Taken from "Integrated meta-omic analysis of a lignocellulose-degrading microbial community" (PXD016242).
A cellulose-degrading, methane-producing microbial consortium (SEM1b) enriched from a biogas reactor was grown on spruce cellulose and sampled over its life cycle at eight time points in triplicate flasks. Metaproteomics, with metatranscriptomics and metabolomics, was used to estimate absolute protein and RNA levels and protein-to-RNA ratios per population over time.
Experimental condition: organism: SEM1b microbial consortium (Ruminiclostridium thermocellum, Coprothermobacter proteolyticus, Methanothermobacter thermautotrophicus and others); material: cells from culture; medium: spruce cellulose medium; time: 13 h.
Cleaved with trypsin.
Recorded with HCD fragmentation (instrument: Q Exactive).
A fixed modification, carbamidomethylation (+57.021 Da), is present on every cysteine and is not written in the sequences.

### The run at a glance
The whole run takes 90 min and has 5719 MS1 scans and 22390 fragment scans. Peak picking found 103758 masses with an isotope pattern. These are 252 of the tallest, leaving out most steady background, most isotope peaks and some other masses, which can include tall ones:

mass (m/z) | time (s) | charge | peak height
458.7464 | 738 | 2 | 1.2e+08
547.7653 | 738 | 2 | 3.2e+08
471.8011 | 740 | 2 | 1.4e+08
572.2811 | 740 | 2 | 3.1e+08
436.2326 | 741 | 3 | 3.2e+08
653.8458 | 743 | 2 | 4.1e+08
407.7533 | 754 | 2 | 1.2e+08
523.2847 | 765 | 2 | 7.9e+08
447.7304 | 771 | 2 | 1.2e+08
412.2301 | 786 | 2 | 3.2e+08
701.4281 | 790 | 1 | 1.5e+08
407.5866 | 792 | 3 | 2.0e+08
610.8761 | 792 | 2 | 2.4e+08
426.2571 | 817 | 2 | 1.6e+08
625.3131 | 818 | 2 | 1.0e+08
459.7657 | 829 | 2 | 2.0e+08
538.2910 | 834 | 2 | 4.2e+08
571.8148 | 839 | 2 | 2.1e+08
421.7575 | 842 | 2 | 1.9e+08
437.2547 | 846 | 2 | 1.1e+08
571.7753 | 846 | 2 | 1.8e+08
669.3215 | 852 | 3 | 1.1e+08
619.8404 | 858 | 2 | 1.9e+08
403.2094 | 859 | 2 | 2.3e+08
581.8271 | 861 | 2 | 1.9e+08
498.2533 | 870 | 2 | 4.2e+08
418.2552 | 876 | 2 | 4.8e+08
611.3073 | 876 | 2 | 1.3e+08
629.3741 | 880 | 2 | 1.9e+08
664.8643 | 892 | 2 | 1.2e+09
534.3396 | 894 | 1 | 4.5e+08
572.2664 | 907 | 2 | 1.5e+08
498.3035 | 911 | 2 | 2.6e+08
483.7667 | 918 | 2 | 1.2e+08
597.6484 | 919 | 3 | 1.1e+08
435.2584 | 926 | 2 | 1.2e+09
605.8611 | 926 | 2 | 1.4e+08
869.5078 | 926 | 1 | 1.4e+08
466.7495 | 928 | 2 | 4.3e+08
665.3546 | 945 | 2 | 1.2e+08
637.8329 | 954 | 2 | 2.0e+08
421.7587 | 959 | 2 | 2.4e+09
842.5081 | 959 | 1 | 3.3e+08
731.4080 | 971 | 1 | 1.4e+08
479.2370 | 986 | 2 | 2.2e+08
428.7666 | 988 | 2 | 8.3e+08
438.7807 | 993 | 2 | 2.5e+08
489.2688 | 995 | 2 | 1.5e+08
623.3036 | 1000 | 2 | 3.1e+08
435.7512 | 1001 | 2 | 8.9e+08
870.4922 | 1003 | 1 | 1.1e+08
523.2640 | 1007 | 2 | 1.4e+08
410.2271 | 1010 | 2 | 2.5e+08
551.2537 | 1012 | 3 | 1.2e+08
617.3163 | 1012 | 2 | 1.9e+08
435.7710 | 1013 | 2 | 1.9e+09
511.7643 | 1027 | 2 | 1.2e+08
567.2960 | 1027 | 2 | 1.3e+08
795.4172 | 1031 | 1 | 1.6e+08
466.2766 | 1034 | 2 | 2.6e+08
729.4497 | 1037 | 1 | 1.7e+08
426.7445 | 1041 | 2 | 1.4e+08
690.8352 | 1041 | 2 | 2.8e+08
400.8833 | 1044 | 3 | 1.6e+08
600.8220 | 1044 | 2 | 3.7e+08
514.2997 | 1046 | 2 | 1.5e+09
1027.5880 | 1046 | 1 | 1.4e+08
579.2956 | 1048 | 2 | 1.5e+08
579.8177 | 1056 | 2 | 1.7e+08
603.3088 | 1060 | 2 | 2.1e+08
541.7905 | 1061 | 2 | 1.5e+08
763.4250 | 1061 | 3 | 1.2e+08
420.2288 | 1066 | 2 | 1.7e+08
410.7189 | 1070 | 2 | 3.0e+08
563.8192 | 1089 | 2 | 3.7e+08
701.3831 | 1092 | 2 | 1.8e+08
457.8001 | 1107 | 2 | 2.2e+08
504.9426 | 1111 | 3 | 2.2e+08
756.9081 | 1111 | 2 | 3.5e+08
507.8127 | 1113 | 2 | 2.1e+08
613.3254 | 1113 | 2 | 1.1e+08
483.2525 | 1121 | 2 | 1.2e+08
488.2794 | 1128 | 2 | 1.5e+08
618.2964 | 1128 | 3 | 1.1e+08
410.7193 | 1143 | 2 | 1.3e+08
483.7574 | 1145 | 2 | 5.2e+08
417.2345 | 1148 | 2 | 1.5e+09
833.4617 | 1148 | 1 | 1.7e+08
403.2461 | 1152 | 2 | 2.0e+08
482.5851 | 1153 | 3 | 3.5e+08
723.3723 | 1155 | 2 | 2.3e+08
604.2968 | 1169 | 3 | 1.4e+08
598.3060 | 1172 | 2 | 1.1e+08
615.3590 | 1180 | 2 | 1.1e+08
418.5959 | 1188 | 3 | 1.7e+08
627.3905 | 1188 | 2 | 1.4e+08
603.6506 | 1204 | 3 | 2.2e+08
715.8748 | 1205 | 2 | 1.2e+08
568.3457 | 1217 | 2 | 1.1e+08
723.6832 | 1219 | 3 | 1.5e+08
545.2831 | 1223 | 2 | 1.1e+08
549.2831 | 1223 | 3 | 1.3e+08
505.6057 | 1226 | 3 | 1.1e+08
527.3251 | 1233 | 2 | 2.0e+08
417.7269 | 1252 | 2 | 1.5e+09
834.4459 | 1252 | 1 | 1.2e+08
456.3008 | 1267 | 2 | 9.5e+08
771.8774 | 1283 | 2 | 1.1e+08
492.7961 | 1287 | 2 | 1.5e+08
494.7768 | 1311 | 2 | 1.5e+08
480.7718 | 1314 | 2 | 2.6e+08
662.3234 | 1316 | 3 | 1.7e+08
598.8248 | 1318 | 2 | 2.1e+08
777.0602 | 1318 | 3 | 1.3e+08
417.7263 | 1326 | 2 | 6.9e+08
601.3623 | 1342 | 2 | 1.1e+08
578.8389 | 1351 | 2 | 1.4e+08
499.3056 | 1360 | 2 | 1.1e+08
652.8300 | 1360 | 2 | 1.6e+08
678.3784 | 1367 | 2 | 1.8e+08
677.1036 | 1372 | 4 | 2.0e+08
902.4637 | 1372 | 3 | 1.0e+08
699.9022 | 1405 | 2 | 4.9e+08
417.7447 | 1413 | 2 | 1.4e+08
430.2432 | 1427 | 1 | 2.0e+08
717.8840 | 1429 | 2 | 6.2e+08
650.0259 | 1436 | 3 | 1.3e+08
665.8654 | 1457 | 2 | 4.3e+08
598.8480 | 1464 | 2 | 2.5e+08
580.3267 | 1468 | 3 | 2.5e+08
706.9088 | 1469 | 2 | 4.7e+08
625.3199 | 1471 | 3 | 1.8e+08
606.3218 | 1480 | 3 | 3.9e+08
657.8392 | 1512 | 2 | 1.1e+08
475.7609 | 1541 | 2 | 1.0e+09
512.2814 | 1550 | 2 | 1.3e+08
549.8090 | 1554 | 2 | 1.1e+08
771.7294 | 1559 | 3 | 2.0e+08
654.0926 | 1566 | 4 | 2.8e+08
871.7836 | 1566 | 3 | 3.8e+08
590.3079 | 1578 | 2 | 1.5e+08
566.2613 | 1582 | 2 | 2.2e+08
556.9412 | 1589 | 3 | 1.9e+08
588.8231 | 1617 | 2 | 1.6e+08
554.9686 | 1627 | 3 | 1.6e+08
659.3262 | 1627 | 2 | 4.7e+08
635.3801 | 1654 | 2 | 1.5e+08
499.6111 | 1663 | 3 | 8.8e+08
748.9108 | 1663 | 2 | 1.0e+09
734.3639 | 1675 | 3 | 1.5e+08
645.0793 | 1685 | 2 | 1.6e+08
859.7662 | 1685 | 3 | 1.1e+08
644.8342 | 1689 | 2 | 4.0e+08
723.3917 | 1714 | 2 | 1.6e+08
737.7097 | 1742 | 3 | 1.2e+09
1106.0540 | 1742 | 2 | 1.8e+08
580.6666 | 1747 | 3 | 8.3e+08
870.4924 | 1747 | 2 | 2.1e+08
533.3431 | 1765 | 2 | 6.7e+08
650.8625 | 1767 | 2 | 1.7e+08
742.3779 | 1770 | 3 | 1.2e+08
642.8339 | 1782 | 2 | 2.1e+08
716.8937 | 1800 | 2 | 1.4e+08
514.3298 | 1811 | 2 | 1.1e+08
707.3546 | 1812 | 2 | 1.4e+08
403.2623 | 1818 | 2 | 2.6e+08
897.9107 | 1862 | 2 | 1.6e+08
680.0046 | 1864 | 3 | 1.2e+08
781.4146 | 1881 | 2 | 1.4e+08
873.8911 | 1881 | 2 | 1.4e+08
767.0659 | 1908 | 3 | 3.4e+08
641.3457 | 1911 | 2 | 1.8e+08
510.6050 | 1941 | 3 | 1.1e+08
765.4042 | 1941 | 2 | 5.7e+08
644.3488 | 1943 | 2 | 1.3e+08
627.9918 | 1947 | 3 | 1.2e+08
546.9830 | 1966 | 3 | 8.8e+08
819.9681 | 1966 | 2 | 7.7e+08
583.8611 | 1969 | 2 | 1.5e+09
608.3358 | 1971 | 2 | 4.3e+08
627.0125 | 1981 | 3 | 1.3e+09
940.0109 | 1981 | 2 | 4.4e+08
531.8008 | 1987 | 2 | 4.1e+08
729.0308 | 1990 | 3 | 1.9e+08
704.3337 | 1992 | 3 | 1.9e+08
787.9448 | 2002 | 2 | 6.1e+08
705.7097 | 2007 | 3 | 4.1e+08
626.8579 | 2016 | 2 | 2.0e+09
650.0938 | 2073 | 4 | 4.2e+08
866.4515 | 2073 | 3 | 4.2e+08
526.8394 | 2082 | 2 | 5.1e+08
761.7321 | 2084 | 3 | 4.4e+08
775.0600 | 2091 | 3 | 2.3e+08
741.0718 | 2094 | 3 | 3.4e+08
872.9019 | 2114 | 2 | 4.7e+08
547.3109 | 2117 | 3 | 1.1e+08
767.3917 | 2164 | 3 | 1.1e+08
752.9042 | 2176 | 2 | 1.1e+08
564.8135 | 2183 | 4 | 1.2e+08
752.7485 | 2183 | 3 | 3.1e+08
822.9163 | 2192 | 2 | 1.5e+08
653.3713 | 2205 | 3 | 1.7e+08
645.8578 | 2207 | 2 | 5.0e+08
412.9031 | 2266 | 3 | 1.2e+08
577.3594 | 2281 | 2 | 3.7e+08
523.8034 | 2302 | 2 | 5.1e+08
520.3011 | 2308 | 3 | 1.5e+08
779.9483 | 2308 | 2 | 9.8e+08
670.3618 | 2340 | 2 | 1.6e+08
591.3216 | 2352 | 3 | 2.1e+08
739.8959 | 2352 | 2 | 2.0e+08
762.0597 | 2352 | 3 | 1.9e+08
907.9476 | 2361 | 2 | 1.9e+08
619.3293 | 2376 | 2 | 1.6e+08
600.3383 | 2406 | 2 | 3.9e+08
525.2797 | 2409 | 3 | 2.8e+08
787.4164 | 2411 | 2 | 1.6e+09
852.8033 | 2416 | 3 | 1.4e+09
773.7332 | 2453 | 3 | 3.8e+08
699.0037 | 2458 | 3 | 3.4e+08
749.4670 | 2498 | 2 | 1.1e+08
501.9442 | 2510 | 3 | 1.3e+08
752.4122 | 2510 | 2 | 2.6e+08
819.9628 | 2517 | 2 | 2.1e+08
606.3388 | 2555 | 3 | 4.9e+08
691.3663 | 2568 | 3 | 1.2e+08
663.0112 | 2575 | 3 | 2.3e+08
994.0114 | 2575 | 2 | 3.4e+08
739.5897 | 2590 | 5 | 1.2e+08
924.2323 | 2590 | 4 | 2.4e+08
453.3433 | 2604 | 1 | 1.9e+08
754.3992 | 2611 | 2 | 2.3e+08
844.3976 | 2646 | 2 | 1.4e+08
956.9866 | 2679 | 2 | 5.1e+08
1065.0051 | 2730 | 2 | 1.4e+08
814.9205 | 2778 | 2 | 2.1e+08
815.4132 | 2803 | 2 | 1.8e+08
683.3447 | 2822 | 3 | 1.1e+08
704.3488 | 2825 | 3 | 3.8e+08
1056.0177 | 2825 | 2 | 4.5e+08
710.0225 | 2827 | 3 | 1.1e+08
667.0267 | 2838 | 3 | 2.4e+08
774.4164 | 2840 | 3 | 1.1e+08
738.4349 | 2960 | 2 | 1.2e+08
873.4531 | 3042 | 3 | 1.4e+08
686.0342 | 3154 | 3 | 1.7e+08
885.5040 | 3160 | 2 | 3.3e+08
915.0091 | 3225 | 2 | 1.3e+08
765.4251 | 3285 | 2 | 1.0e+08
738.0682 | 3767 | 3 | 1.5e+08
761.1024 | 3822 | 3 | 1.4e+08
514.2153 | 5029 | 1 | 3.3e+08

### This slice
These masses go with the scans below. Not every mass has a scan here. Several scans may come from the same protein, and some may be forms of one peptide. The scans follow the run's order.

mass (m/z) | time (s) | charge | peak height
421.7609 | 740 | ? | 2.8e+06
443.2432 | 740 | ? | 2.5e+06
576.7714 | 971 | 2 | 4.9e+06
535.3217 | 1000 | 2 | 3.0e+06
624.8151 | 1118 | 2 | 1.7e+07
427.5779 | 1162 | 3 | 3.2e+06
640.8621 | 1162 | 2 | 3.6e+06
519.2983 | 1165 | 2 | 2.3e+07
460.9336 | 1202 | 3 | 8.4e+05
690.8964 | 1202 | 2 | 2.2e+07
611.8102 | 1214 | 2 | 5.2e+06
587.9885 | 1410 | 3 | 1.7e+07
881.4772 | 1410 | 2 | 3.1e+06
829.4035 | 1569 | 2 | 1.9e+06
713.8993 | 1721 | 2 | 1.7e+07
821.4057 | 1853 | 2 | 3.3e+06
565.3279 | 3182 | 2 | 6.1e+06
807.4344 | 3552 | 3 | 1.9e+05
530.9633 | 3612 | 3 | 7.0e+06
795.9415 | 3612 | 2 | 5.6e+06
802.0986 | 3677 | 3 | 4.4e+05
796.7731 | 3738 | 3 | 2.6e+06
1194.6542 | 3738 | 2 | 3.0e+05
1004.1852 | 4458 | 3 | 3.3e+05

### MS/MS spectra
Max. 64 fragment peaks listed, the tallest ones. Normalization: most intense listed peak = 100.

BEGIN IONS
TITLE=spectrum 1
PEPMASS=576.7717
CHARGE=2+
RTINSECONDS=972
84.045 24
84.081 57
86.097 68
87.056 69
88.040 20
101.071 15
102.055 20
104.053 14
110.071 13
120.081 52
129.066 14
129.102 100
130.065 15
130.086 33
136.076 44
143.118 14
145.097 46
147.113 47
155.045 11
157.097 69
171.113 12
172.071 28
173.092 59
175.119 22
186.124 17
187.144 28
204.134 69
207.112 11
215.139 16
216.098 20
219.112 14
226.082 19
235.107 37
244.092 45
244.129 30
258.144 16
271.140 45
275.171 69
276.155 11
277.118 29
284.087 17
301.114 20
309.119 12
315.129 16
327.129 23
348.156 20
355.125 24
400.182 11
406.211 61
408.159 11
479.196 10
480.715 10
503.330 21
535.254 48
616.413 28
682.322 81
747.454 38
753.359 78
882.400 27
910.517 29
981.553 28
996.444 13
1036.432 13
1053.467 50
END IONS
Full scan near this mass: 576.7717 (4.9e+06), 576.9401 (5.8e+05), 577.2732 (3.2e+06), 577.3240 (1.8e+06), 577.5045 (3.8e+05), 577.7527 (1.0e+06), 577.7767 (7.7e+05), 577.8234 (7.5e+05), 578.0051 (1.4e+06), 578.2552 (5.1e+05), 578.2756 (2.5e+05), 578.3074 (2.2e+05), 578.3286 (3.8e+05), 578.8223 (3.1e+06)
Peak identities:
84.045,immonium E-H2O
84.081,immonium K-NH3
87.056,immonium N
101.071,internal AG-CO
102.055,immonium E
104.053,immonium M
120.081,immonium F
129.066,internal AG
129.102,a2
130.086,y1-NH3
147.113,y1
157.097,b2
172.071,internal GN
186.124,y2-H2O
204.134,y2
216.098,internal NE-CO
219.112,internal AF
226.082,internal NE-H2O
244.092,internal NE
258.144,y3-NH3
271.140,b3
275.171,y3
277.118,internal FE
301.114,internal GNE
315.129,internal NEA
348.156,internal EAF
400.182,b4
406.211,y4
408.159,internal FEM
479.196,internal AFEM
535.254,y5
682.322,y6
753.359,y7
882.400,y8
996.444,y9
1036.432,y10-NH3
1053.467,y10
Proposed peptide: VGNEAFEMAGK
Assignment confidence: 0.99
Likely also present: TAAYMISIKR, charge 2, m/z 577.32; its peaks: b2 173.092, y1 175.119, b3 244.129, y4 503.330, y5 616.413, y6 747.454, y7 910.517, y8 981.553

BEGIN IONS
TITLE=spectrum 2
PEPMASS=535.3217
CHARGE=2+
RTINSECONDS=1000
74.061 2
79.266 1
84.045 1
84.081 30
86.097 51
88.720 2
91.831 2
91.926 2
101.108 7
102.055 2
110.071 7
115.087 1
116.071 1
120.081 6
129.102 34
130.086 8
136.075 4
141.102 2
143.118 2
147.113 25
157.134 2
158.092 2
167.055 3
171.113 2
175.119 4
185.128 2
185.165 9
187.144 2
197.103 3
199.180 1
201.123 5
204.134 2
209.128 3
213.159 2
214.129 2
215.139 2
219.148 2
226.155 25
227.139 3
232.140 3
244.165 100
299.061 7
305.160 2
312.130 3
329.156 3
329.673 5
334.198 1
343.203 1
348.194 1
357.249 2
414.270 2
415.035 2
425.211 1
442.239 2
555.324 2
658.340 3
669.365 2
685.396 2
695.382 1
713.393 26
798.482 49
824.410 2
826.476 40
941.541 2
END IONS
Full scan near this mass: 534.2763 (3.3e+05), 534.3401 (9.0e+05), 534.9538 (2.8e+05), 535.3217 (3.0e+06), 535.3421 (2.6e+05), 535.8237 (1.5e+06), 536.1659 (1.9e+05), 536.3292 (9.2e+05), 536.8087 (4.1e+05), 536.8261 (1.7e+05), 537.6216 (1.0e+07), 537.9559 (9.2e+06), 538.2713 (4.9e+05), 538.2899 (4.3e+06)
Peak identities:
74.061,immonium T
84.081,immonium K-NH3
86.097,immonium L/I
101.108,immonium K
129.102,y1-H2O
130.086,y1-NH3
143.118,internal GL-CO
147.113,y1
171.113,internal GL
187.144,internal IT-CO
197.103,b2-NH3
214.129,b2
215.139,internal IT
226.155,y2-H2O
227.139,y2-NH3
244.165,y2
312.130,b3-NH3
329.156,b3
348.194,b7-H2O²⁺
357.249,y3
414.270,y4
425.211,b4-NH3
442.239,b4
555.324,b5
685.396,a7
695.382,b7-H2O
713.393,b7
798.482,a8
826.476,b8
Proposed peptide: GRDLITGLPK
Assignment confidence: 0.50
Could also be: GRDLLTGLPK - 0.50

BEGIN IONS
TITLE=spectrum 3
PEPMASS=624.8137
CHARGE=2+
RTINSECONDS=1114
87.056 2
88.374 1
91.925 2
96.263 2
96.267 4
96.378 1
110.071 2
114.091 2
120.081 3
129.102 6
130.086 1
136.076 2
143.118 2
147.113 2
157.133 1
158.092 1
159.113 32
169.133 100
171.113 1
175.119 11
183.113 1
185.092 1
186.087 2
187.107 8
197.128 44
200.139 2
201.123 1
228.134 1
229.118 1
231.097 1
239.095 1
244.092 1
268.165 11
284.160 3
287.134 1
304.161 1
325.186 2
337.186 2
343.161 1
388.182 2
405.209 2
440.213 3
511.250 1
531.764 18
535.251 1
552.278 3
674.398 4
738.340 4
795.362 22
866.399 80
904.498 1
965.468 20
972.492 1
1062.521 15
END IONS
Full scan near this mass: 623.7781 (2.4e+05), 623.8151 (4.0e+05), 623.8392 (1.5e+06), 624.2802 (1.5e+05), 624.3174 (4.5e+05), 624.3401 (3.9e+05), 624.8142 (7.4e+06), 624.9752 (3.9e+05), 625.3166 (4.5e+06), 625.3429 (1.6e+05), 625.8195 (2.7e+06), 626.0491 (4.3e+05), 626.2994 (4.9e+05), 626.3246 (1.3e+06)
Peak identities:
120.081,immonium F
143.118,internal VA-CO
158.092,y1-NH3
159.113,a2
169.133,internal VP-CO
171.113,internal VA
175.119,y1
187.107,b2
197.128,internal VP
228.134,internal VAG
231.097,internal TE
244.092,internal AGD
268.165,internal PVA
284.160,b3
287.134,y2-NH3
304.161,y2
325.186,internal PVAG
343.161,internal VAGD
388.182,y3-NH3
405.209,y3
440.213,internal PVAGD
511.250,internal PVAGDA
531.764,y10²⁺
535.251,y4-NH3
552.278,y4
738.340,y6
795.362,y7
866.399,y8
965.468,y9
1062.521,y10
Proposed peptide: SVPVAGDAFTER
Assignment confidence: 0.99

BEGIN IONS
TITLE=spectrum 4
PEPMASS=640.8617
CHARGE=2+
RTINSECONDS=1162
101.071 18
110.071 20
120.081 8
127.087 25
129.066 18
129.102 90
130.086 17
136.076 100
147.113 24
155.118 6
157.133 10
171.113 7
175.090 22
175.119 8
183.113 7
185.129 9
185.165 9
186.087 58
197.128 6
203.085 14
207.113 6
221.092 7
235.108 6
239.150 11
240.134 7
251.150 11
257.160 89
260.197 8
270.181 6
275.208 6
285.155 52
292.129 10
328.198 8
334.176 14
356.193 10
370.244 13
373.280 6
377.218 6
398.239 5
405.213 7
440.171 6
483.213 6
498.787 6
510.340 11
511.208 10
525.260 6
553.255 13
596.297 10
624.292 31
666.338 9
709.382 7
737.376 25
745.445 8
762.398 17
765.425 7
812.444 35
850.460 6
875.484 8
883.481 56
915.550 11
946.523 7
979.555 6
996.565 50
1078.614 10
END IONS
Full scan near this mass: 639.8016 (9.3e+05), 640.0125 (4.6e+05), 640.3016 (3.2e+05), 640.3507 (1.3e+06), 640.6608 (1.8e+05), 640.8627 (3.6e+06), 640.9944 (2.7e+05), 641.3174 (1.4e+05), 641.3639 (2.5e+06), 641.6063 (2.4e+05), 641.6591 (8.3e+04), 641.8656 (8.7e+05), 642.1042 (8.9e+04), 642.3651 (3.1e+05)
Peak identities:
101.071,a2
110.071,immonium H
129.066,b2
129.102,y1-H2O
130.086,y1-NH3
147.113,y1
186.087,b3
257.160,a4
260.197,y2
270.181,internal GVI
285.155,b4
356.193,internal IAGN
370.244,a5
373.280,y3
398.239,b5
440.171,internal GNMH
498.787,y9²⁺
510.340,y4
812.444,y7
883.481,y8
996.565,y9
1078.614,y10-NH3
Proposed peptide: GAGVIAGNMHLLK
Assignment confidence: 0.99

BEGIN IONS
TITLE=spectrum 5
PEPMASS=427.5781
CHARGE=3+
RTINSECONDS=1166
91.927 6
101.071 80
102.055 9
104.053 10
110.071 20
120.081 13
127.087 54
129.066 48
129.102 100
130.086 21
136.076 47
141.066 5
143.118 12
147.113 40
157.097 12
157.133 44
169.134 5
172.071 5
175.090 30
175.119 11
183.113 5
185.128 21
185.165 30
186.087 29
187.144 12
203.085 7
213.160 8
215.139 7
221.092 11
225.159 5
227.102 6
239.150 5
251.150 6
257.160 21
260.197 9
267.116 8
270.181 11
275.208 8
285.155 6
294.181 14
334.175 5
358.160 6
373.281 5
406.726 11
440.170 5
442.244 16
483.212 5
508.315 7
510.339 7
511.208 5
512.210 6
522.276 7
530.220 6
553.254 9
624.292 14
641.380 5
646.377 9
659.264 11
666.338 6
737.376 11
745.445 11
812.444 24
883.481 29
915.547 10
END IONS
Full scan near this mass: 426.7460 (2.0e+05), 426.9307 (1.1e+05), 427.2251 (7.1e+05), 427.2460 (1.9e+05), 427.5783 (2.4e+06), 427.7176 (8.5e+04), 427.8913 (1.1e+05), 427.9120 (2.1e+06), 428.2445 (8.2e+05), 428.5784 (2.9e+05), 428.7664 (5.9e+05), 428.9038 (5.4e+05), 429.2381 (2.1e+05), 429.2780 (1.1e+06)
Same neutral mass as scan 4, in a different charge state and at about the same time. Recurring here: that scan's b3, b4, y1, y2, y3, y4, y7 and y8.
Peak identities:
101.071,a2
104.053,immonium M
110.071,immonium H
129.066,b2
129.102,y1-H2O
130.086,y1-NH3
147.113,y1
186.087,b3
187.144,y3²⁺
257.160,a4
260.197,y2
270.181,internal GVI
285.155,b4
373.281,y3
406.726,y7²⁺
440.170,internal GNMH
442.244,y8²⁺
510.339,y4
641.380,y5
812.444,y7
883.481,y8
Proposed peptide: GAGVIAGNMHLLK
Assignment confidence: 0.99

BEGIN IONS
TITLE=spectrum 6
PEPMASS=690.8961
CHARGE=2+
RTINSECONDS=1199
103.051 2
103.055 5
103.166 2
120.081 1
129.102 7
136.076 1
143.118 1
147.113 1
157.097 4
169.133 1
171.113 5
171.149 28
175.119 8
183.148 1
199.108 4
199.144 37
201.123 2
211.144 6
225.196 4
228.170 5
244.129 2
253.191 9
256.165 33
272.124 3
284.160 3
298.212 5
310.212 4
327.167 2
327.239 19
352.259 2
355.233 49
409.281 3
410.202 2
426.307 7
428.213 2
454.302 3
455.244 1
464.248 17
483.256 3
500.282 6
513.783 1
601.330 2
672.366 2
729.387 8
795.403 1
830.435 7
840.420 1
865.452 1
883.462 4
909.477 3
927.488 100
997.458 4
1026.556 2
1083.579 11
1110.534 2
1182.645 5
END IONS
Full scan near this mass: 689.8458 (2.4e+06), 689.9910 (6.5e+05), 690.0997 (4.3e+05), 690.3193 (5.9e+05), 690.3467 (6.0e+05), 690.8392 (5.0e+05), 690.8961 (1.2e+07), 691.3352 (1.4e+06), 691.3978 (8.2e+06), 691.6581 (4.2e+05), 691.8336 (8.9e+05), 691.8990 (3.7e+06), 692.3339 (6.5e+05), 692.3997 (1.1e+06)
Peak identities:
129.102,internal VG-CO
157.097,internal VG
171.113,internal PT-CO
171.149,a2
175.119,y1
199.108,internal PT
199.144,b2
256.165,internal VVG
298.212,b3
327.167,internal PTGA
327.239,a4
355.233,b4
426.307,a5
428.213,internal PTGAT
454.302,b5
455.244,y9-H2O²⁺
464.248,y9²⁺
483.256,y4-NH3
500.282,y4
513.783,y10²⁺
601.330,y5
672.366,y6
729.387,y7
830.435,y8
909.477,y9-H2O
927.488,y9
1026.556,y10
1083.579,y11
1182.645,y12
Proposed peptide: VVVGVPTGATPVER
Assignment confidence: 0.99

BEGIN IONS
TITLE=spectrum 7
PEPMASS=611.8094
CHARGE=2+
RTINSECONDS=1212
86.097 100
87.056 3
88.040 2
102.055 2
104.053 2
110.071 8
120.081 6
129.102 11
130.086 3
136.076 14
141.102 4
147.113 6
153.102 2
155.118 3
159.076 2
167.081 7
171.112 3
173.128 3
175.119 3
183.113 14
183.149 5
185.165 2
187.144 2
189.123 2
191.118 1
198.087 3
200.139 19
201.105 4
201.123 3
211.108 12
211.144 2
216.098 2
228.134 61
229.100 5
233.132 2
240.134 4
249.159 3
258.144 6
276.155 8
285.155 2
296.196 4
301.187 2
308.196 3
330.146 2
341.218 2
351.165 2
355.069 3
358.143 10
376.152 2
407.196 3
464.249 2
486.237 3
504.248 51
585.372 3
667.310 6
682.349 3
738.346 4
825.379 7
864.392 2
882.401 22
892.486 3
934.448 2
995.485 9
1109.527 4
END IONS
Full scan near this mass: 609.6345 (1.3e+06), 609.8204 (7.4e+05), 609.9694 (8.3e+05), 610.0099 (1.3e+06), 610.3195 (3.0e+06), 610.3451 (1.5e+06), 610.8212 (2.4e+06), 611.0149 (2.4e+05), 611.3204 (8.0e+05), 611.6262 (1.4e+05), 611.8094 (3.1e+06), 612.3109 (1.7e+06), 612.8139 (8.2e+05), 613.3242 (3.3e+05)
Peak identities:
86.097,immonium L/I
87.056,immonium N
102.055,immonium E
104.053,immonium M
129.102,y1-H2O
130.086,y1-NH3
136.076,immonium Y
147.113,y1
159.076,internal SA
171.112,internal IG
198.087,internal GSA-H2O
200.139,a2
201.105,internal PM-CO
211.108,b2-NH3
216.098,internal GSA
228.134,b2
229.100,internal PM
258.144,y2-H2O
276.155,y2
285.155,internal NIG
341.218,b3
358.143,internal PME
407.196,y3
486.237,y4-H2O
504.248,y4
667.310,y5
738.346,y6
825.379,y7
864.392,y8-H2O
882.401,y8
995.485,y9
1109.527,y10
Proposed peptide: INIGSAYPMEK
Assignment confidence: 0.99

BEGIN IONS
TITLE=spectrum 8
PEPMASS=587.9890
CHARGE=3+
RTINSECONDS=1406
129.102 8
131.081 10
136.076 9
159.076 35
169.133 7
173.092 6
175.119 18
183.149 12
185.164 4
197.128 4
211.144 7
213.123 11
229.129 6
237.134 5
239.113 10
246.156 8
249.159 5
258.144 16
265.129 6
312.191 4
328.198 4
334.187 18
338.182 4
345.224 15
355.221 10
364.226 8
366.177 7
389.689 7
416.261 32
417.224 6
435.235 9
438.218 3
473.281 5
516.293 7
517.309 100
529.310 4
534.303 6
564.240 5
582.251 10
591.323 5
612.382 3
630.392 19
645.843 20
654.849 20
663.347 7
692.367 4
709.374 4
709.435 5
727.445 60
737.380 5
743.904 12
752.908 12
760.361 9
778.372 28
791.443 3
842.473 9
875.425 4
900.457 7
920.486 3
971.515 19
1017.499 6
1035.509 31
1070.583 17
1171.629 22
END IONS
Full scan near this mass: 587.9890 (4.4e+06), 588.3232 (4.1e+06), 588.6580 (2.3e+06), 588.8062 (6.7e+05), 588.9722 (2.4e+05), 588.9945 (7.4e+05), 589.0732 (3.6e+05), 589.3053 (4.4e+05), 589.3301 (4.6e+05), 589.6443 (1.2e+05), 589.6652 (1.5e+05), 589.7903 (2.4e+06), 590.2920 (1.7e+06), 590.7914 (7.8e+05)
Peak identities:
131.081,a2
159.076,b2
169.133,internal VP-CO
173.092,internal TA
175.119,y1
183.149,internal PL-CO
197.128,internal VP
211.144,internal PL
229.129,y2-NH3
237.134,internal VH
239.113,internal HT
246.156,y2
258.144,b3
312.191,internal PLT
328.198,y3-NH3
334.187,internal PVH
338.182,internal VHT
345.224,y3
355.221,y7-H2O²⁺
364.226,y7²⁺
416.261,y4
435.235,internal PVHT
517.309,y5
534.303,internal PVHTV
591.323,b6
612.382,y6-H2O
630.392,y6
645.843,y12-H2O²⁺
654.849,y12²⁺
663.347,internal PVHTVE
692.367,b7
709.374,b14²⁺
709.435,y7-H2O
727.445,y7
743.904,y14-H2O²⁺
752.908,y14²⁺
791.443,b8
842.473,y8
920.486,b9
971.515,y9
1017.499,b10-H2O
1035.509,b10
1070.583,y10
1171.629,y11
Proposed peptide: TGVPVHTVEDPLTAVAR
Assignment confidence: 0.99

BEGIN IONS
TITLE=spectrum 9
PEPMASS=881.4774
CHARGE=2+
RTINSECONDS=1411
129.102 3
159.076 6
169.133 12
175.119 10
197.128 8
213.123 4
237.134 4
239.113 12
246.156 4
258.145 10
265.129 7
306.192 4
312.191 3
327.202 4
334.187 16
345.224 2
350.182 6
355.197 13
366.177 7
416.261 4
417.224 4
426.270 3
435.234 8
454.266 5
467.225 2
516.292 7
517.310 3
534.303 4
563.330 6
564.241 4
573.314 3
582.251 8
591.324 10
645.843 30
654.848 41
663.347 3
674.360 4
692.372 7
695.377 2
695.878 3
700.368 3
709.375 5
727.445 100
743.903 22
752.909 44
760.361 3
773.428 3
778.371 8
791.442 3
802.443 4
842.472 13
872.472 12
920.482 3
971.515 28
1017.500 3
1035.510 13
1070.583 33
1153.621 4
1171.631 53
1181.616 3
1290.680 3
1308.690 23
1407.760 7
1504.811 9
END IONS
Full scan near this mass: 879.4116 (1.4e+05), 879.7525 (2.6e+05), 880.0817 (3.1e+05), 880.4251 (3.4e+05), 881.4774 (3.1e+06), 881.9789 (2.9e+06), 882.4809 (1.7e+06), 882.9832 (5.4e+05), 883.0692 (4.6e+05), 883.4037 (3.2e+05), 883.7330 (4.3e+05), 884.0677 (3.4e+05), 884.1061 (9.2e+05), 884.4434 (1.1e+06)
The same neutral mass as scan 8, at another charge and at about the same time. Shared peaks include that scan's y5, y7, y8, y9, y10, y11, y12²⁺ and y14²⁺.
Peak identities:
159.076,b2
169.133,internal VP-CO
175.119,y1
197.128,internal VP
237.134,internal VH
239.113,internal HT
246.156,y2
258.145,b3
312.191,internal PLT
327.202,a4
334.187,internal PVH
345.224,y3
355.197,b4
416.261,y4
426.270,a5
435.234,internal PVHT
454.266,b5
467.225,internal HTVE
517.310,y5
534.303,internal PVHTV
563.330,a6
573.314,b6-H2O
591.324,b6
645.843,y12-H2O²⁺
654.848,y12²⁺
663.347,internal PVHTVE
674.360,b7-H2O
692.372,b7
695.377,y13-H2O²⁺
695.878,y13-H2O²⁺ isotope
700.368,b14-H2O²⁺
709.375,b14²⁺
727.445,y7
743.903,y14-H2O²⁺
752.909,y14²⁺
773.428,b8-H2O
791.442,b8
802.443,y15²⁺
842.472,y8
872.472,p-H2O²⁺
920.482,b9
971.515,y9
1017.500,b10-H2O
1035.510,b10
1070.583,y10
1153.621,y11-H2O
1171.631,y11
1290.680,y12-H2O
1308.690,y12
1407.760,y13
1504.811,y14
Proposed peptide: TGVPVHTVEDPLTAVAR
Assignment confidence: 0.99

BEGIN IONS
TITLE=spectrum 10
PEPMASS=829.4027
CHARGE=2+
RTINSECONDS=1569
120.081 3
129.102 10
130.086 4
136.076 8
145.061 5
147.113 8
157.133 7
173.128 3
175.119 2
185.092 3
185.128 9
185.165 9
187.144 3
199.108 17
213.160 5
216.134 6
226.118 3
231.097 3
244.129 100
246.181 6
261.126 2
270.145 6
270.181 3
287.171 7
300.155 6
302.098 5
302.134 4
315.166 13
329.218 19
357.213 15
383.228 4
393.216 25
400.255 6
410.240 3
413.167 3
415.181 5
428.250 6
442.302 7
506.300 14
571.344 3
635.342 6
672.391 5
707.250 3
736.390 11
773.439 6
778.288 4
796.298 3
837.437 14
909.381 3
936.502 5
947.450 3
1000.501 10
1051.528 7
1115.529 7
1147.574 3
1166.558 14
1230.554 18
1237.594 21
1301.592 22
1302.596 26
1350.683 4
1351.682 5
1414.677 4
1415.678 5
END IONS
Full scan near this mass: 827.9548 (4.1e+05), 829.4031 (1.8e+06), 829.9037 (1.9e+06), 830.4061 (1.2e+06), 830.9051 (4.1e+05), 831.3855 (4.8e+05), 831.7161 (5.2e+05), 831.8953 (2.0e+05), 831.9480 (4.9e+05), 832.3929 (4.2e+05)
Peak identities:
129.102,y1-H2O
130.086,y1-NH3
136.076,immonium Y
145.061,b2
147.113,y1
157.133,internal IA-CO
185.128,internal IA
185.165,internal VI-CO
213.160,internal VI
216.134,a3
226.118,b3-H2O
231.097,internal TE
244.129,b3
246.181,y2
261.126,internal IM[Oxidation]
270.181,internal GVI
300.155,internal IAD
302.098,internal ADD
329.218,a4
357.213,b4
393.216,y3
400.255,a5
410.240,b5-H2O
415.181,internal IADD
428.250,b5
442.302,y4-CH4SO
506.300,y4
571.344,y5-CH4SO
635.342,y5
672.391,y6-CH4SO
736.390,y6
773.439,y7-CH4SO
837.437,y7
936.502,y8-CH4SO
1000.501,y8
1051.528,y9-CH4SO
1115.529,y9
1166.558,y10-CH4SO
1230.554,y10
1237.594,y11-CH4SO
1301.592,y11
1302.596,y11 isotope
1350.683,y12-CH4SO
1351.682,y12-CH4SO isotope
1414.677,y12
1415.678,y12 isotope
Proposed peptide: SGVIADDYTTEIM[Oxidation]VK
Assignment confidence: 0.99

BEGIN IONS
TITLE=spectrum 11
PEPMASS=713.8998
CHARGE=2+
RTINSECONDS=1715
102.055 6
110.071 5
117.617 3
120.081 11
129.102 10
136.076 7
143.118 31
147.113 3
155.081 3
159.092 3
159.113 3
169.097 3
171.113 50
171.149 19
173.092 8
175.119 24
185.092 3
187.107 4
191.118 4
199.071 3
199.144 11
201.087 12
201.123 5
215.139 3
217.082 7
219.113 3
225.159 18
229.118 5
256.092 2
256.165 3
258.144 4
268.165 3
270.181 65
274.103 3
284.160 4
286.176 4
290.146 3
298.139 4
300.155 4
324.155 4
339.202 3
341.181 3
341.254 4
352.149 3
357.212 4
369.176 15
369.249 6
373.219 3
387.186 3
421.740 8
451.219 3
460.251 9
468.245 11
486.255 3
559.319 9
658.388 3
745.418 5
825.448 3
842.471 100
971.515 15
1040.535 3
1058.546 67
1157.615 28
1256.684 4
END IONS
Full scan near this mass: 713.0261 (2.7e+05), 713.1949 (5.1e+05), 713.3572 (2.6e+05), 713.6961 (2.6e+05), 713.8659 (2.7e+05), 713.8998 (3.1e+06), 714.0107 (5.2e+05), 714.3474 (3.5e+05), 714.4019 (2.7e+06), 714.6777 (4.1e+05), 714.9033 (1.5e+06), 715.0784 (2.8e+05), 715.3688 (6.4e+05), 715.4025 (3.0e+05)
Peak identities:
102.055,immonium E
143.118,a2
159.113,internal VS-CO
169.097,internal VS-H2O
171.113,b2
171.149,internal VV-CO
175.119,y1
185.092,internal PS
187.107,internal VS
199.071,internal SE-H2O
199.144,internal VV
201.123,internal LD-CO
217.082,internal SE
229.118,internal LD
256.165,internal VVG
268.165,internal VVS-H2O
270.181,b3
284.160,internal PSV
286.176,internal VVS
290.146,y2
341.254,a4
369.249,b4
421.740,y8²⁺
460.251,y4
559.319,y5
658.388,y6
745.418,y7
825.448,y8-NH3
842.471,y8
971.515,y9
1040.535,y10-H2O
1058.546,y10
1157.615,y11
1256.684,y12
Proposed peptide: GIVVSEPSVVGLDR
Assignment confidence: 0.99

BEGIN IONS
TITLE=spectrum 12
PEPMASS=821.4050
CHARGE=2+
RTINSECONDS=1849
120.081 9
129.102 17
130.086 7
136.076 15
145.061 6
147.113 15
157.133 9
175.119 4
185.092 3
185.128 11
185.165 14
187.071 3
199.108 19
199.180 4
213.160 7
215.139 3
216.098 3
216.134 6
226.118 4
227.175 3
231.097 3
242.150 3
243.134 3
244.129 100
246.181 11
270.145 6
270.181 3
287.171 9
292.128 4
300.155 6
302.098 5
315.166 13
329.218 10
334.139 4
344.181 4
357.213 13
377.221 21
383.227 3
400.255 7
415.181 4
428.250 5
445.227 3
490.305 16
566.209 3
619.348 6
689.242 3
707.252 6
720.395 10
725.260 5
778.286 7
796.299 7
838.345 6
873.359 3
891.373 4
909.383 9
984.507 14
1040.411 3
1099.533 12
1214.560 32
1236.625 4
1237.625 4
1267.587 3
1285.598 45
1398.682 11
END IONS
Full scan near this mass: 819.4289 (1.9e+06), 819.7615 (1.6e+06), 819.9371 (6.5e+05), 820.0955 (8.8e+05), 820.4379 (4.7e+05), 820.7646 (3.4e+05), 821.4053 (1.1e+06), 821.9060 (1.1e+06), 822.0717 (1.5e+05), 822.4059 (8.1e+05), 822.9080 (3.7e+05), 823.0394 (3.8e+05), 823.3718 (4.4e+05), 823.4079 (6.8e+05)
Compared with scan 10, the neutral mass is about 16.00 Da lighter. The peaks in common include that scan's b2, b3, b4, b5, y1 and y2. Shifted by that mass: scan 10's y3 to 377.221, y4 to 490.305, y5 to 619.348, y6 to 720.395, y8 to 984.507.
Peak identities:
129.102,y1-H2O
130.086,y1-NH3
136.076,immonium Y
145.061,b2
147.113,y1
157.133,internal IA-CO
185.128,internal IA
185.165,internal VI-CO
187.071,internal AD
213.160,internal VI
215.139,internal EI-CO
216.134,a3
226.118,b3-H2O
231.097,internal TE
243.134,internal EI
244.129,b3
246.181,y2
270.181,internal GVI
300.155,internal IAD
302.098,internal ADD
329.218,a4
344.181,internal TEI
357.213,b4
377.221,y3
400.255,a5
415.181,internal IADD
428.250,b5
445.227,internal TTEI
490.305,y4
619.348,y5
720.395,y6
984.507,y8
1099.533,y9
1214.560,y10
1267.587,y11-H2O
1285.598,y11
1398.682,y12
Proposed peptide: SGVIADDYTTEIMVK
Assignment confidence: 0.99

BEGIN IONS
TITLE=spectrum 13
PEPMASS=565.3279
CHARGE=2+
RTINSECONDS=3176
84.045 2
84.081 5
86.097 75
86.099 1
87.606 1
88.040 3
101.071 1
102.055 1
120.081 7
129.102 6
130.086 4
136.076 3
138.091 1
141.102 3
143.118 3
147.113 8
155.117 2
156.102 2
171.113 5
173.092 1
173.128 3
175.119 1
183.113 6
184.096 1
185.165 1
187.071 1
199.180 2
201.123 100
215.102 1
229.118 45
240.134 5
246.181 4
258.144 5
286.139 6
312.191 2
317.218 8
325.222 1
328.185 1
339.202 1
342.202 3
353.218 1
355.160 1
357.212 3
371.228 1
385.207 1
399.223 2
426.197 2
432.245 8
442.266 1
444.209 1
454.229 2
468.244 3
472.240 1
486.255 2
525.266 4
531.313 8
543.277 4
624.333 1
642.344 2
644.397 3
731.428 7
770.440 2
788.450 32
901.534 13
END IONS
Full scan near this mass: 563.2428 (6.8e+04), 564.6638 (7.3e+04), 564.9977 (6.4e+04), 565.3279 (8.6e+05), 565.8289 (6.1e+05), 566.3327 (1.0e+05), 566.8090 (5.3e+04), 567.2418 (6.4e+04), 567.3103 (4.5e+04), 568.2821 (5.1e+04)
Peak identities:
84.081,immonium K-NH3
86.097,immonium L/I
88.040,a1
129.102,y1-H2O
130.086,y1-NH3
143.118,internal LG-CO
147.113,y1
171.113,internal LG
187.071,internal DA
201.123,a2
215.102,internal VD
229.118,b2
240.134,internal LGS-H2O
246.181,y2
258.144,internal LGS
286.139,internal VDA
317.218,y3
328.185,internal IVD
342.202,b3
357.212,y7-H2O²⁺
371.228,a4
385.207,internal VDAV
399.223,b4
432.245,y4
442.266,y9-H2O²⁺
468.244,b5-H2O
486.255,b5
531.313,y5
644.397,y6
731.428,y7
770.440,y8-H2O
788.450,y8
901.534,y9
Proposed peptide: DLLGSIVDAVK
Assignment confidence: 0.99

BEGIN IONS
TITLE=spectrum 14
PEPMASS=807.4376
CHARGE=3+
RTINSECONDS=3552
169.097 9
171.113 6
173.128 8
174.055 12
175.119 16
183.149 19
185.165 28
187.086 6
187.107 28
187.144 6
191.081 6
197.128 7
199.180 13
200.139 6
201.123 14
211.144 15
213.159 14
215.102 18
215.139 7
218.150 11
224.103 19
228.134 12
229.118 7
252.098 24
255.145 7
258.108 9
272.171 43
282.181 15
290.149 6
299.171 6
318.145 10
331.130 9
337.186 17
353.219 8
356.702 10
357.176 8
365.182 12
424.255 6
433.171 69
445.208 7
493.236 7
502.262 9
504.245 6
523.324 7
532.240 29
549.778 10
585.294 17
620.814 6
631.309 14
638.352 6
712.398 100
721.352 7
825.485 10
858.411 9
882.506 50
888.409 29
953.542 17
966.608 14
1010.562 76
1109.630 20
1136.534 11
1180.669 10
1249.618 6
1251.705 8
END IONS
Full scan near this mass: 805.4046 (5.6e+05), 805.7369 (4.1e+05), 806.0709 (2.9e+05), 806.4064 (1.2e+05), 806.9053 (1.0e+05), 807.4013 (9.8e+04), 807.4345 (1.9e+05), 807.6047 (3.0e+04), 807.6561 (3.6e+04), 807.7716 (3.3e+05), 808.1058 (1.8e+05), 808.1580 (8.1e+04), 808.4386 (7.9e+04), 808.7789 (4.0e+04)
Peak identities:
171.113,internal AV
175.119,y1
183.149,internal PL-CO
187.107,a2
187.144,internal IT-CO
197.128,internal IT-H2O
200.139,internal VQ-CO
211.144,internal PL
215.102,b2
215.139,internal IT
228.134,internal VQ
255.145,y2-NH3
258.108,internal QE
272.171,y2
282.181,internal PLA
290.149,internal VW[Dioxidation]-CO
299.171,y5-H2O²⁺
318.145,internal VW[Dioxidation]
353.219,internal PLAA
356.702,y6²⁺
357.176,internal VQE
424.255,internal PLAAA
433.171,b3
502.262,y4
504.245,a4
523.324,internal PLAAAV
532.240,b4
631.309,b5
712.398,y6
825.485,y7
882.506,y8
888.409,b7
953.542,y9
1010.562,y10
1109.630,y11
1180.669,y12
1251.705,y13
Proposed peptide: DVW[Dioxidation]VVQEPLAAAVGAGLPITEPR
Assignment confidence: 0.90

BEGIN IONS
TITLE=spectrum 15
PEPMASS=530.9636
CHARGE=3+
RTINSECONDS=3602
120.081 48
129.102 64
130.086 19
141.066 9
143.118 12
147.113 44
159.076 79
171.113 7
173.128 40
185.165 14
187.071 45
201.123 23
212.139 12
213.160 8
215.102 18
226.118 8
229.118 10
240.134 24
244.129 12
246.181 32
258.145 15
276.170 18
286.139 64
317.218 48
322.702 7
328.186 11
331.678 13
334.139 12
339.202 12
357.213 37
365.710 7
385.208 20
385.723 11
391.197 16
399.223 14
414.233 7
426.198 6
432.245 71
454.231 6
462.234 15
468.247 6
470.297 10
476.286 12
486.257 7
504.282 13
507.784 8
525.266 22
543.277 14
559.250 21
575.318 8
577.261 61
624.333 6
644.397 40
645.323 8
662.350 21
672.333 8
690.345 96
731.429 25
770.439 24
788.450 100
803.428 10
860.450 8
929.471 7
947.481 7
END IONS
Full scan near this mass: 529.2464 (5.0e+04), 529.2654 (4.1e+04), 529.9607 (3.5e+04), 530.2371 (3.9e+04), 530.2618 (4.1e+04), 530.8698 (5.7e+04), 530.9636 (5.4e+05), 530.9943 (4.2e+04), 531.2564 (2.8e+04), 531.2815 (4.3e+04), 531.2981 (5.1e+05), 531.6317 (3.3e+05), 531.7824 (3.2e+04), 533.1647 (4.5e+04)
Relative to scan 13, this peptide measures about 461.23 Da heavier. Shared peaks include that scan's y1, y2, y3, y4, y6, y7 and y8. Shifted by that mass: that scan's b2 to 690.345 (b6 here), b3 to 803.428 (b7 here), b4 to 860.450 (b8 here), b5 to 947.481 (b9 here).
Peak identities:
120.081,immonium F
129.102,y1-H2O
130.086,y1-NH3
143.118,internal LG-CO
147.113,y1
159.076,a2
171.113,internal LG
173.128,internal SI-CO
185.165,internal IV-CO
187.071,b2
201.123,internal SI
213.160,internal IV
215.102,internal VD
229.118,internal DL
240.134,internal LGS-H2O
244.129,internal KD
246.181,y2
258.145,internal LGS
276.170,internal FK
286.139,internal VDA
317.218,y3
322.702,y6²⁺
328.186,internal IVD
334.139,b3
357.213,y7-H2O²⁺
385.208,internal VDAV
385.723,y8-H2O²⁺
391.197,internal FKD
399.223,internal DLLG
414.233,y4-H2O
432.245,y4
462.234,b4
470.297,internal KDLL
504.282,internal FKDL
559.250,b5-H2O
577.261,b5
644.397,y6
662.350,a6
672.333,b6-H2O
690.345,b6
731.429,y7
770.439,y8-H2O
788.450,y8
803.428,b7
860.450,b8
929.471,b9-H2O
947.481,b9
Proposed peptide: DAFKDLLGSIVDAVK
Assignment confidence: 0.99

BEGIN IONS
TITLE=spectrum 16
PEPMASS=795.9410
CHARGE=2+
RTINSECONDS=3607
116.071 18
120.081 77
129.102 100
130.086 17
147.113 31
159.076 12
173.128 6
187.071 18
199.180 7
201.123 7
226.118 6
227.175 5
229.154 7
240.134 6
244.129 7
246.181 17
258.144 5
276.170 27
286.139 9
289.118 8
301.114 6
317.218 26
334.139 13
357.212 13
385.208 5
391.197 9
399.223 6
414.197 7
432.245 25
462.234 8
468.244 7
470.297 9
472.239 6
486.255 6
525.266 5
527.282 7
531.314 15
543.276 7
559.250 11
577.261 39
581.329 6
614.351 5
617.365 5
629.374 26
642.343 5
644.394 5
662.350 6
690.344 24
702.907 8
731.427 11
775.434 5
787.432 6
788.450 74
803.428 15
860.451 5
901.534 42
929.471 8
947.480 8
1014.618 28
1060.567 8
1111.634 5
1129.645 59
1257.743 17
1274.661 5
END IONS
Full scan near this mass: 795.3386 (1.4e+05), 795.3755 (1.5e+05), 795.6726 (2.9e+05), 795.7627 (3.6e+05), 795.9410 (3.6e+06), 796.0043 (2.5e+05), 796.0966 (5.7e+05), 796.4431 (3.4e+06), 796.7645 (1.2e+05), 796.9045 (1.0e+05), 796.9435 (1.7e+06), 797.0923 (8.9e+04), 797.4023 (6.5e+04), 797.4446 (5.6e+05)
Same neutral mass as scan 15, at another charge and at about the same time. The peaks in common include that scan's b9, y1, y2, y3, y4, y6, y7 and y8.
Peak identities:
120.081,immonium F
129.102,y1-H2O
130.086,y1-NH3
147.113,y1
159.076,a2
173.128,internal SI-CO
187.071,b2
199.180,internal LL-CO
201.123,internal SI
227.175,internal LL
229.154,y2-NH3
240.134,internal LGS-H2O
244.129,internal KD
246.181,y2
258.144,internal LGS
276.170,internal FK
286.139,internal VDA
317.218,y3
334.139,b3
357.212,y7-H2O²⁺
385.208,internal VDAV
391.197,internal FKD
399.223,internal DLLG
432.245,y4
462.234,b4
470.297,internal KDLL
531.314,y5
559.250,b5-H2O
577.261,b5
629.374,y12²⁺
644.394,y6
662.350,a6
690.344,b6
702.907,y13²⁺
731.427,y7
775.434,a7
787.432,p-NH3²⁺
788.450,y8
803.428,b7
860.451,b8
901.534,y9
929.471,b9-H2O
947.480,b9
1014.618,y10
1060.567,b10
1111.634,y11-H2O
1129.645,y11
1257.743,y12
1274.661,b12
Proposed peptide: DAFKDLLGSIVDAVK
Assignment confidence: 0.99

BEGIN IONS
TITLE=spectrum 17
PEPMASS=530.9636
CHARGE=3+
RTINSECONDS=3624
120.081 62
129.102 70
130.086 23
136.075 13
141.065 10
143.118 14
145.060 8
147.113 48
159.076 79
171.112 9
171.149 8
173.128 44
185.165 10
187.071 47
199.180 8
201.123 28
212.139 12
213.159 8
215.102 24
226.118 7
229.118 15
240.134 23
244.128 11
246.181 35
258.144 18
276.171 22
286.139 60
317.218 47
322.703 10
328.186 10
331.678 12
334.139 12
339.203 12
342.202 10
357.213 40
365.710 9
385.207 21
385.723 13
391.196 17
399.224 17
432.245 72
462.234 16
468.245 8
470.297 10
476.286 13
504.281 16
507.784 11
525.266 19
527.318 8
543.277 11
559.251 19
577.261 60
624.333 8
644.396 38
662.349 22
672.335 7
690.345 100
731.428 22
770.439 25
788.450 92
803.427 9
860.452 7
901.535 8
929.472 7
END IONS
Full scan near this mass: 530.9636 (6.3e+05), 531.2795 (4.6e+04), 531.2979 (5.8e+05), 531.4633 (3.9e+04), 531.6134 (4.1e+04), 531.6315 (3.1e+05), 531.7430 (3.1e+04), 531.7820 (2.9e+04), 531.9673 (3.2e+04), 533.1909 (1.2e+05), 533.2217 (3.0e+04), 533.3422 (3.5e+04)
Same precursor as scan 15 and at about the same time. Recurring here: that scan's y1, y2, y3, y4, y6, y6²⁺, y7 and y8.
Peak identities:
120.081,immonium F
129.102,y1-H2O
130.086,y1-NH3
143.118,internal LG-CO
145.060,internal GS
147.113,y1
159.076,a2
171.112,internal LG
173.128,internal SI-CO
185.165,internal IV-CO
187.071,b2
201.123,internal SI
213.159,internal IV
215.102,internal VD
229.118,internal DL
240.134,internal LGS-H2O
244.128,internal KD
246.181,y2
258.144,internal LGS
276.171,internal FK
286.139,internal VDA
317.218,y3
322.703,y6²⁺
328.186,internal IVD
334.139,b3
342.202,internal DLL
357.213,y7-H2O²⁺
385.207,internal VDAV
385.723,y8-H2O²⁺
391.196,internal FKD
399.224,internal DLLG
432.245,y4
462.234,b4
470.297,internal KDLL
504.281,internal FKDL
559.251,b5-H2O
577.261,b5
644.396,y6
662.349,a6
672.335,b6-H2O
690.345,b6
731.428,y7
770.439,y8-H2O
788.450,y8
803.427,b7
860.452,b8
901.535,y9
929.472,b9-H2O
Proposed peptide: DAFKDLLGSIVDAVK
Assignment confidence: 0.99

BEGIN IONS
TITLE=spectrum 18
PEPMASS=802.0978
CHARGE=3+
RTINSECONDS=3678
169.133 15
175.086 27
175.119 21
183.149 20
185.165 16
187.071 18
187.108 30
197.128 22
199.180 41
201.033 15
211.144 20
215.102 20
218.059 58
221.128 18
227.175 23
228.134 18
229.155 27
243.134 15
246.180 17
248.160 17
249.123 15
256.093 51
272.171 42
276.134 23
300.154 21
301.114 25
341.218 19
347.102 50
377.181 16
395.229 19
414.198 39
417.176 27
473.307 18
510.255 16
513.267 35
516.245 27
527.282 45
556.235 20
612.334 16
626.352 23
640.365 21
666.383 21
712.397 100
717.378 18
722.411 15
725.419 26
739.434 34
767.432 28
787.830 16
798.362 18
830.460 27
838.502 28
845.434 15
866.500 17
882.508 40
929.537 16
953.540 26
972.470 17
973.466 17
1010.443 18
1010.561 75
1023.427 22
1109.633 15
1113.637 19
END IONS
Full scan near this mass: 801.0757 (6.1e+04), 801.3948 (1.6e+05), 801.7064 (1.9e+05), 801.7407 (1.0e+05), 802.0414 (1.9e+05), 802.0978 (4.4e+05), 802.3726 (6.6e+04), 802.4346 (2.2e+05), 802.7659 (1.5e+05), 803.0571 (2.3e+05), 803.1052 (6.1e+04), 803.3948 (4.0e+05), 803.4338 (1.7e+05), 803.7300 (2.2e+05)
Compared with scan 14, this peptide measures about 16.02 Da lighter. Recurring here: that scan's b2, y1, y2, y6, y8, y9, y10 and y11.
Peak identities:
175.119,y1
187.108,a2
215.102,b2
228.134,internal AVG
272.171,y2
417.176,b3
516.245,b4
626.352,y13²⁺
712.397,y6
882.508,y8
953.540,y9
1010.561,y10
1109.633,y11
Proposed peptide: DVW[Oxidation]VVQEPLAAAVGAGLPITEPR
Assignment confidence: 0.90

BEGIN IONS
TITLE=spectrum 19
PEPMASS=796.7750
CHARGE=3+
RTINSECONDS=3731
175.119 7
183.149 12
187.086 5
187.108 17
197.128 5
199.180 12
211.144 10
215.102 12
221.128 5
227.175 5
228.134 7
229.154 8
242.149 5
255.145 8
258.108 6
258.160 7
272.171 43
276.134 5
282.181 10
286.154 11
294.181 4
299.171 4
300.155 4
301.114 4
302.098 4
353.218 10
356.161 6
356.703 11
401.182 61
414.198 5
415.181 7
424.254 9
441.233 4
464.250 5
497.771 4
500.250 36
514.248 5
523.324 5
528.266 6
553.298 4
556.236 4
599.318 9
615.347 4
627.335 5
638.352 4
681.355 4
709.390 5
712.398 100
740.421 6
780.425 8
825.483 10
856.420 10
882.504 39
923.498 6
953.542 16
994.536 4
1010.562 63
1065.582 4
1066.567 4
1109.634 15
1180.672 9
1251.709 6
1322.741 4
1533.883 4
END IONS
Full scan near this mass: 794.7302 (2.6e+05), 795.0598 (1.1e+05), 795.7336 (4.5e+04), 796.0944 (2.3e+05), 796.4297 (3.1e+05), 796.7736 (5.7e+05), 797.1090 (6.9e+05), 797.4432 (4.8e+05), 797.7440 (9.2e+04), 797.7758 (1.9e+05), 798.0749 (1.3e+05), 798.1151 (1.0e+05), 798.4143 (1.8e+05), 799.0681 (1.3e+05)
Against scan 18, this peptide measures about 15.97 Da lighter. The peaks in common include scan 18's b2, y1, y2, y6, y8, y9, y10 and y11.
Peak identities:
175.119,y1
183.149,internal PL-CO
187.108,a2
211.144,internal PL
215.102,b2
228.134,internal VQ
242.149,internal AAV
255.145,y2-NH3
258.108,internal QE
258.160,internal VW-CO
272.171,y2
282.181,internal PLA
286.154,internal VW
299.171,y5-H2O²⁺
353.218,internal PLAA
356.703,y6²⁺
401.182,b3
424.254,internal PLAAA
441.233,internal PITE
500.250,b4
523.324,internal PLAAAV
599.318,b5
615.347,y5
712.398,y6
825.483,y7
856.420,b7
882.504,y8
953.542,y9
1010.562,y10
1109.634,y11
1180.672,y12
1251.709,y13
1322.741,y14
Proposed peptide: DVWVVQEPLAAAVGAGLPITEPR
Assignment confidence: 0.90

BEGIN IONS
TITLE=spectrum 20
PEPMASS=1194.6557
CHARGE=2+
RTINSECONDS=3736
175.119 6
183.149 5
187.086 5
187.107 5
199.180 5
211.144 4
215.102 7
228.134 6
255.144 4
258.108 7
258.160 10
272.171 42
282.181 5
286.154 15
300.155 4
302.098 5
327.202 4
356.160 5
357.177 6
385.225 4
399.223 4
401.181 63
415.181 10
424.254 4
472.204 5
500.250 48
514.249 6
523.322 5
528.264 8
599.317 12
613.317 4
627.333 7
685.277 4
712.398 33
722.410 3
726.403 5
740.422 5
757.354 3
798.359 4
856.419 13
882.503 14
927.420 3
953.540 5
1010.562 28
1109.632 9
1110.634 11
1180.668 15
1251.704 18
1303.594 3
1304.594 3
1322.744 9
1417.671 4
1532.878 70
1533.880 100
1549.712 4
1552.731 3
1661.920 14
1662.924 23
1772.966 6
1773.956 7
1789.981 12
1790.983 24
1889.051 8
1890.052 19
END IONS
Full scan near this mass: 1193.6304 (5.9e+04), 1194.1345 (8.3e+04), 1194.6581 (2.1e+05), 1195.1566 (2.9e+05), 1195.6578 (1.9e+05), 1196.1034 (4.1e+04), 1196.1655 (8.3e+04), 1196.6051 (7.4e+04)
The same neutral mass as scan 19, at another charge and at about the same time. The peaks in common include scan 19's y6, y8, y9, y10, y11, y12, y13 and y14.
Peak identities:
175.119,y1
183.149,internal PL-CO
187.107,a2
211.144,internal PL
215.102,b2
228.134,internal VQ
255.144,y2-NH3
258.108,internal QE
258.160,internal VW-CO
272.171,y2
282.181,internal PLA
286.154,internal VW
327.202,internal VVQ
357.177,internal VQE
385.225,internal VWV
401.181,b3
424.254,internal PLAAA
500.250,b4
523.322,internal PLAAAV
599.317,b5
712.398,y6
856.419,b7
882.503,y8
953.540,y9
1010.562,y10
1109.632,y11
1110.634,y11 isotope
1180.668,y12
1251.704,y13
1322.744,y14
1532.878,y16
1533.880,y16 isotope
1661.920,y17
1662.924,y17 isotope
1772.966,y18-NH3
1773.956,b18
1789.981,y18
1790.983,y18 isotope
1889.051,y19
Proposed peptide: DVWVVQEPLAAAVGAGLPITEPR
Assignment confidence: 0.99

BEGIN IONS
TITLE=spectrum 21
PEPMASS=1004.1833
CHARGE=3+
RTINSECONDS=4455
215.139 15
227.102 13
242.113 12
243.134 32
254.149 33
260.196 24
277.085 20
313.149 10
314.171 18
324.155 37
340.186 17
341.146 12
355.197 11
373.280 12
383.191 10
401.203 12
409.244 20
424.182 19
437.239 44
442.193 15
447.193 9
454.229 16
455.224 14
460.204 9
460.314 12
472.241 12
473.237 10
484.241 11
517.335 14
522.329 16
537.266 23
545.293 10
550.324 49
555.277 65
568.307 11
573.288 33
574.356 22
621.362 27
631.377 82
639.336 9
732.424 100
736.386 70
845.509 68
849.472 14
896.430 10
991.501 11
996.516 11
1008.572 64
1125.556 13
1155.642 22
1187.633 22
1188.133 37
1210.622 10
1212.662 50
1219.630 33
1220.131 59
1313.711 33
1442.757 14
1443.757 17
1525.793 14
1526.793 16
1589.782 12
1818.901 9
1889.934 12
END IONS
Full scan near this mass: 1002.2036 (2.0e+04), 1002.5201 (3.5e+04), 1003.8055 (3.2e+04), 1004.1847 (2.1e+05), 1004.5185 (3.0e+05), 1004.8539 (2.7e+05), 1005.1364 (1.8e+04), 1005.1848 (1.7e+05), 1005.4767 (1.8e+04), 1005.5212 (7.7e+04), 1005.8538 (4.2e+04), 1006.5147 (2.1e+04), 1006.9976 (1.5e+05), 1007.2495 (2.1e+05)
Peak identities:
215.139,internal TL
227.102,internal PE
243.134,internal LE
254.149,b3-H2O
260.196,y2
314.171,internal LEA
324.155,internal PPE
340.186,internal PEL
373.280,y3
383.191,b4-H2O
401.203,b4
437.239,internal PPEL
447.193,internal SDIM
454.229,b5-H2O
460.314,y4
472.241,b5
517.335,y5
545.293,a6
550.324,internal PPELI
555.277,b6-H2O
573.288,b6
574.356,y6
631.377,y7
732.424,y8
845.509,y9
896.430,b9
991.501,b10-H2O
1008.572,y10
1155.642,y11
1210.622,y23-H2O²⁺
1212.662,y12
1219.630,y23²⁺
1220.131,y23²⁺ isotope
1313.711,y13
1442.757,y14
1443.757,y14 isotope
Proposed peptide: GTLEATPPELISDIMETGFYLTGGGSLLK
Assignment confidence: 0.99

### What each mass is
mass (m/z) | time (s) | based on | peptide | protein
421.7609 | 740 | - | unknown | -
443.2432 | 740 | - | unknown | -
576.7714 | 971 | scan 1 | VGNEAFEMAGK | mreB
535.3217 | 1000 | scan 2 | GRDLITGLPK (I or L uncertain) | mreB
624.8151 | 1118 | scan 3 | SVPVAGDAFTER | mreB
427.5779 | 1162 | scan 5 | GAGVIAGNMHLLK | mreB
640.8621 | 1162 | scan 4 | GAGVIAGNMHLLK | mreB
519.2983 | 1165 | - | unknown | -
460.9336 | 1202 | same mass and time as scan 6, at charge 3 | VVVGVPTGATPVER | mreB
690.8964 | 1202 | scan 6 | VVVGVPTGATPVER | mreB
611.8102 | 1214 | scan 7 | INIGSAYPMEK | mreB
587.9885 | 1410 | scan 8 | TGVPVHTVEDPLTAVAR | mreB
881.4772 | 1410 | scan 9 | TGVPVHTVEDPLTAVAR | mreB
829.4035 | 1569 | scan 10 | SGVIADDYTTEIM[Oxidation]VK | mreB
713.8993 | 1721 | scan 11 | GIVVSEPSVVGLDR | mreB
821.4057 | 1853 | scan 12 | SGVIADDYTTEIMVK | mreB
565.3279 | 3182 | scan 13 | DLLGSIVDAVK | mreB
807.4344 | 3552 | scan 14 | DVW[Dioxidation]VVQEPLAAAVGAGLPITEPR | mreB
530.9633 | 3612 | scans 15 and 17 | DAFKDLLGSIVDAVK | mreB
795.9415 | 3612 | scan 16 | DAFKDLLGSIVDAVK | mreB
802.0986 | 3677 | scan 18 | DVW[Oxidation]VVQEPLAAAVGAGLPITEPR | mreB
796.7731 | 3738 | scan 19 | DVWVVQEPLAAAVGAGLPITEPR | mreB
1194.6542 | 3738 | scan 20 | DVWVVQEPLAAAVGAGLPITEPR | mreB
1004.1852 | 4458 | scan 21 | GTLEATPPELISDIMETGFYLTGGGSLLK | mreB

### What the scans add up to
- Scans 1, 2, 3, 4, 5, 6, 7, 8, 9, 10, 11, 12, 13, 14, 15, 16, 17, 18, 19, 20 and 21: 13 peptides of Cell shape-determining protein MreB (mreB, B5Y7Z0, Coprothermobacter proteolyticus). These scans cover residues 22-35, 43-53, 66-80, 101-114, 128-150, 177-188, 211-221, 228-237, 248-291 and 301-330 of its 335 residues.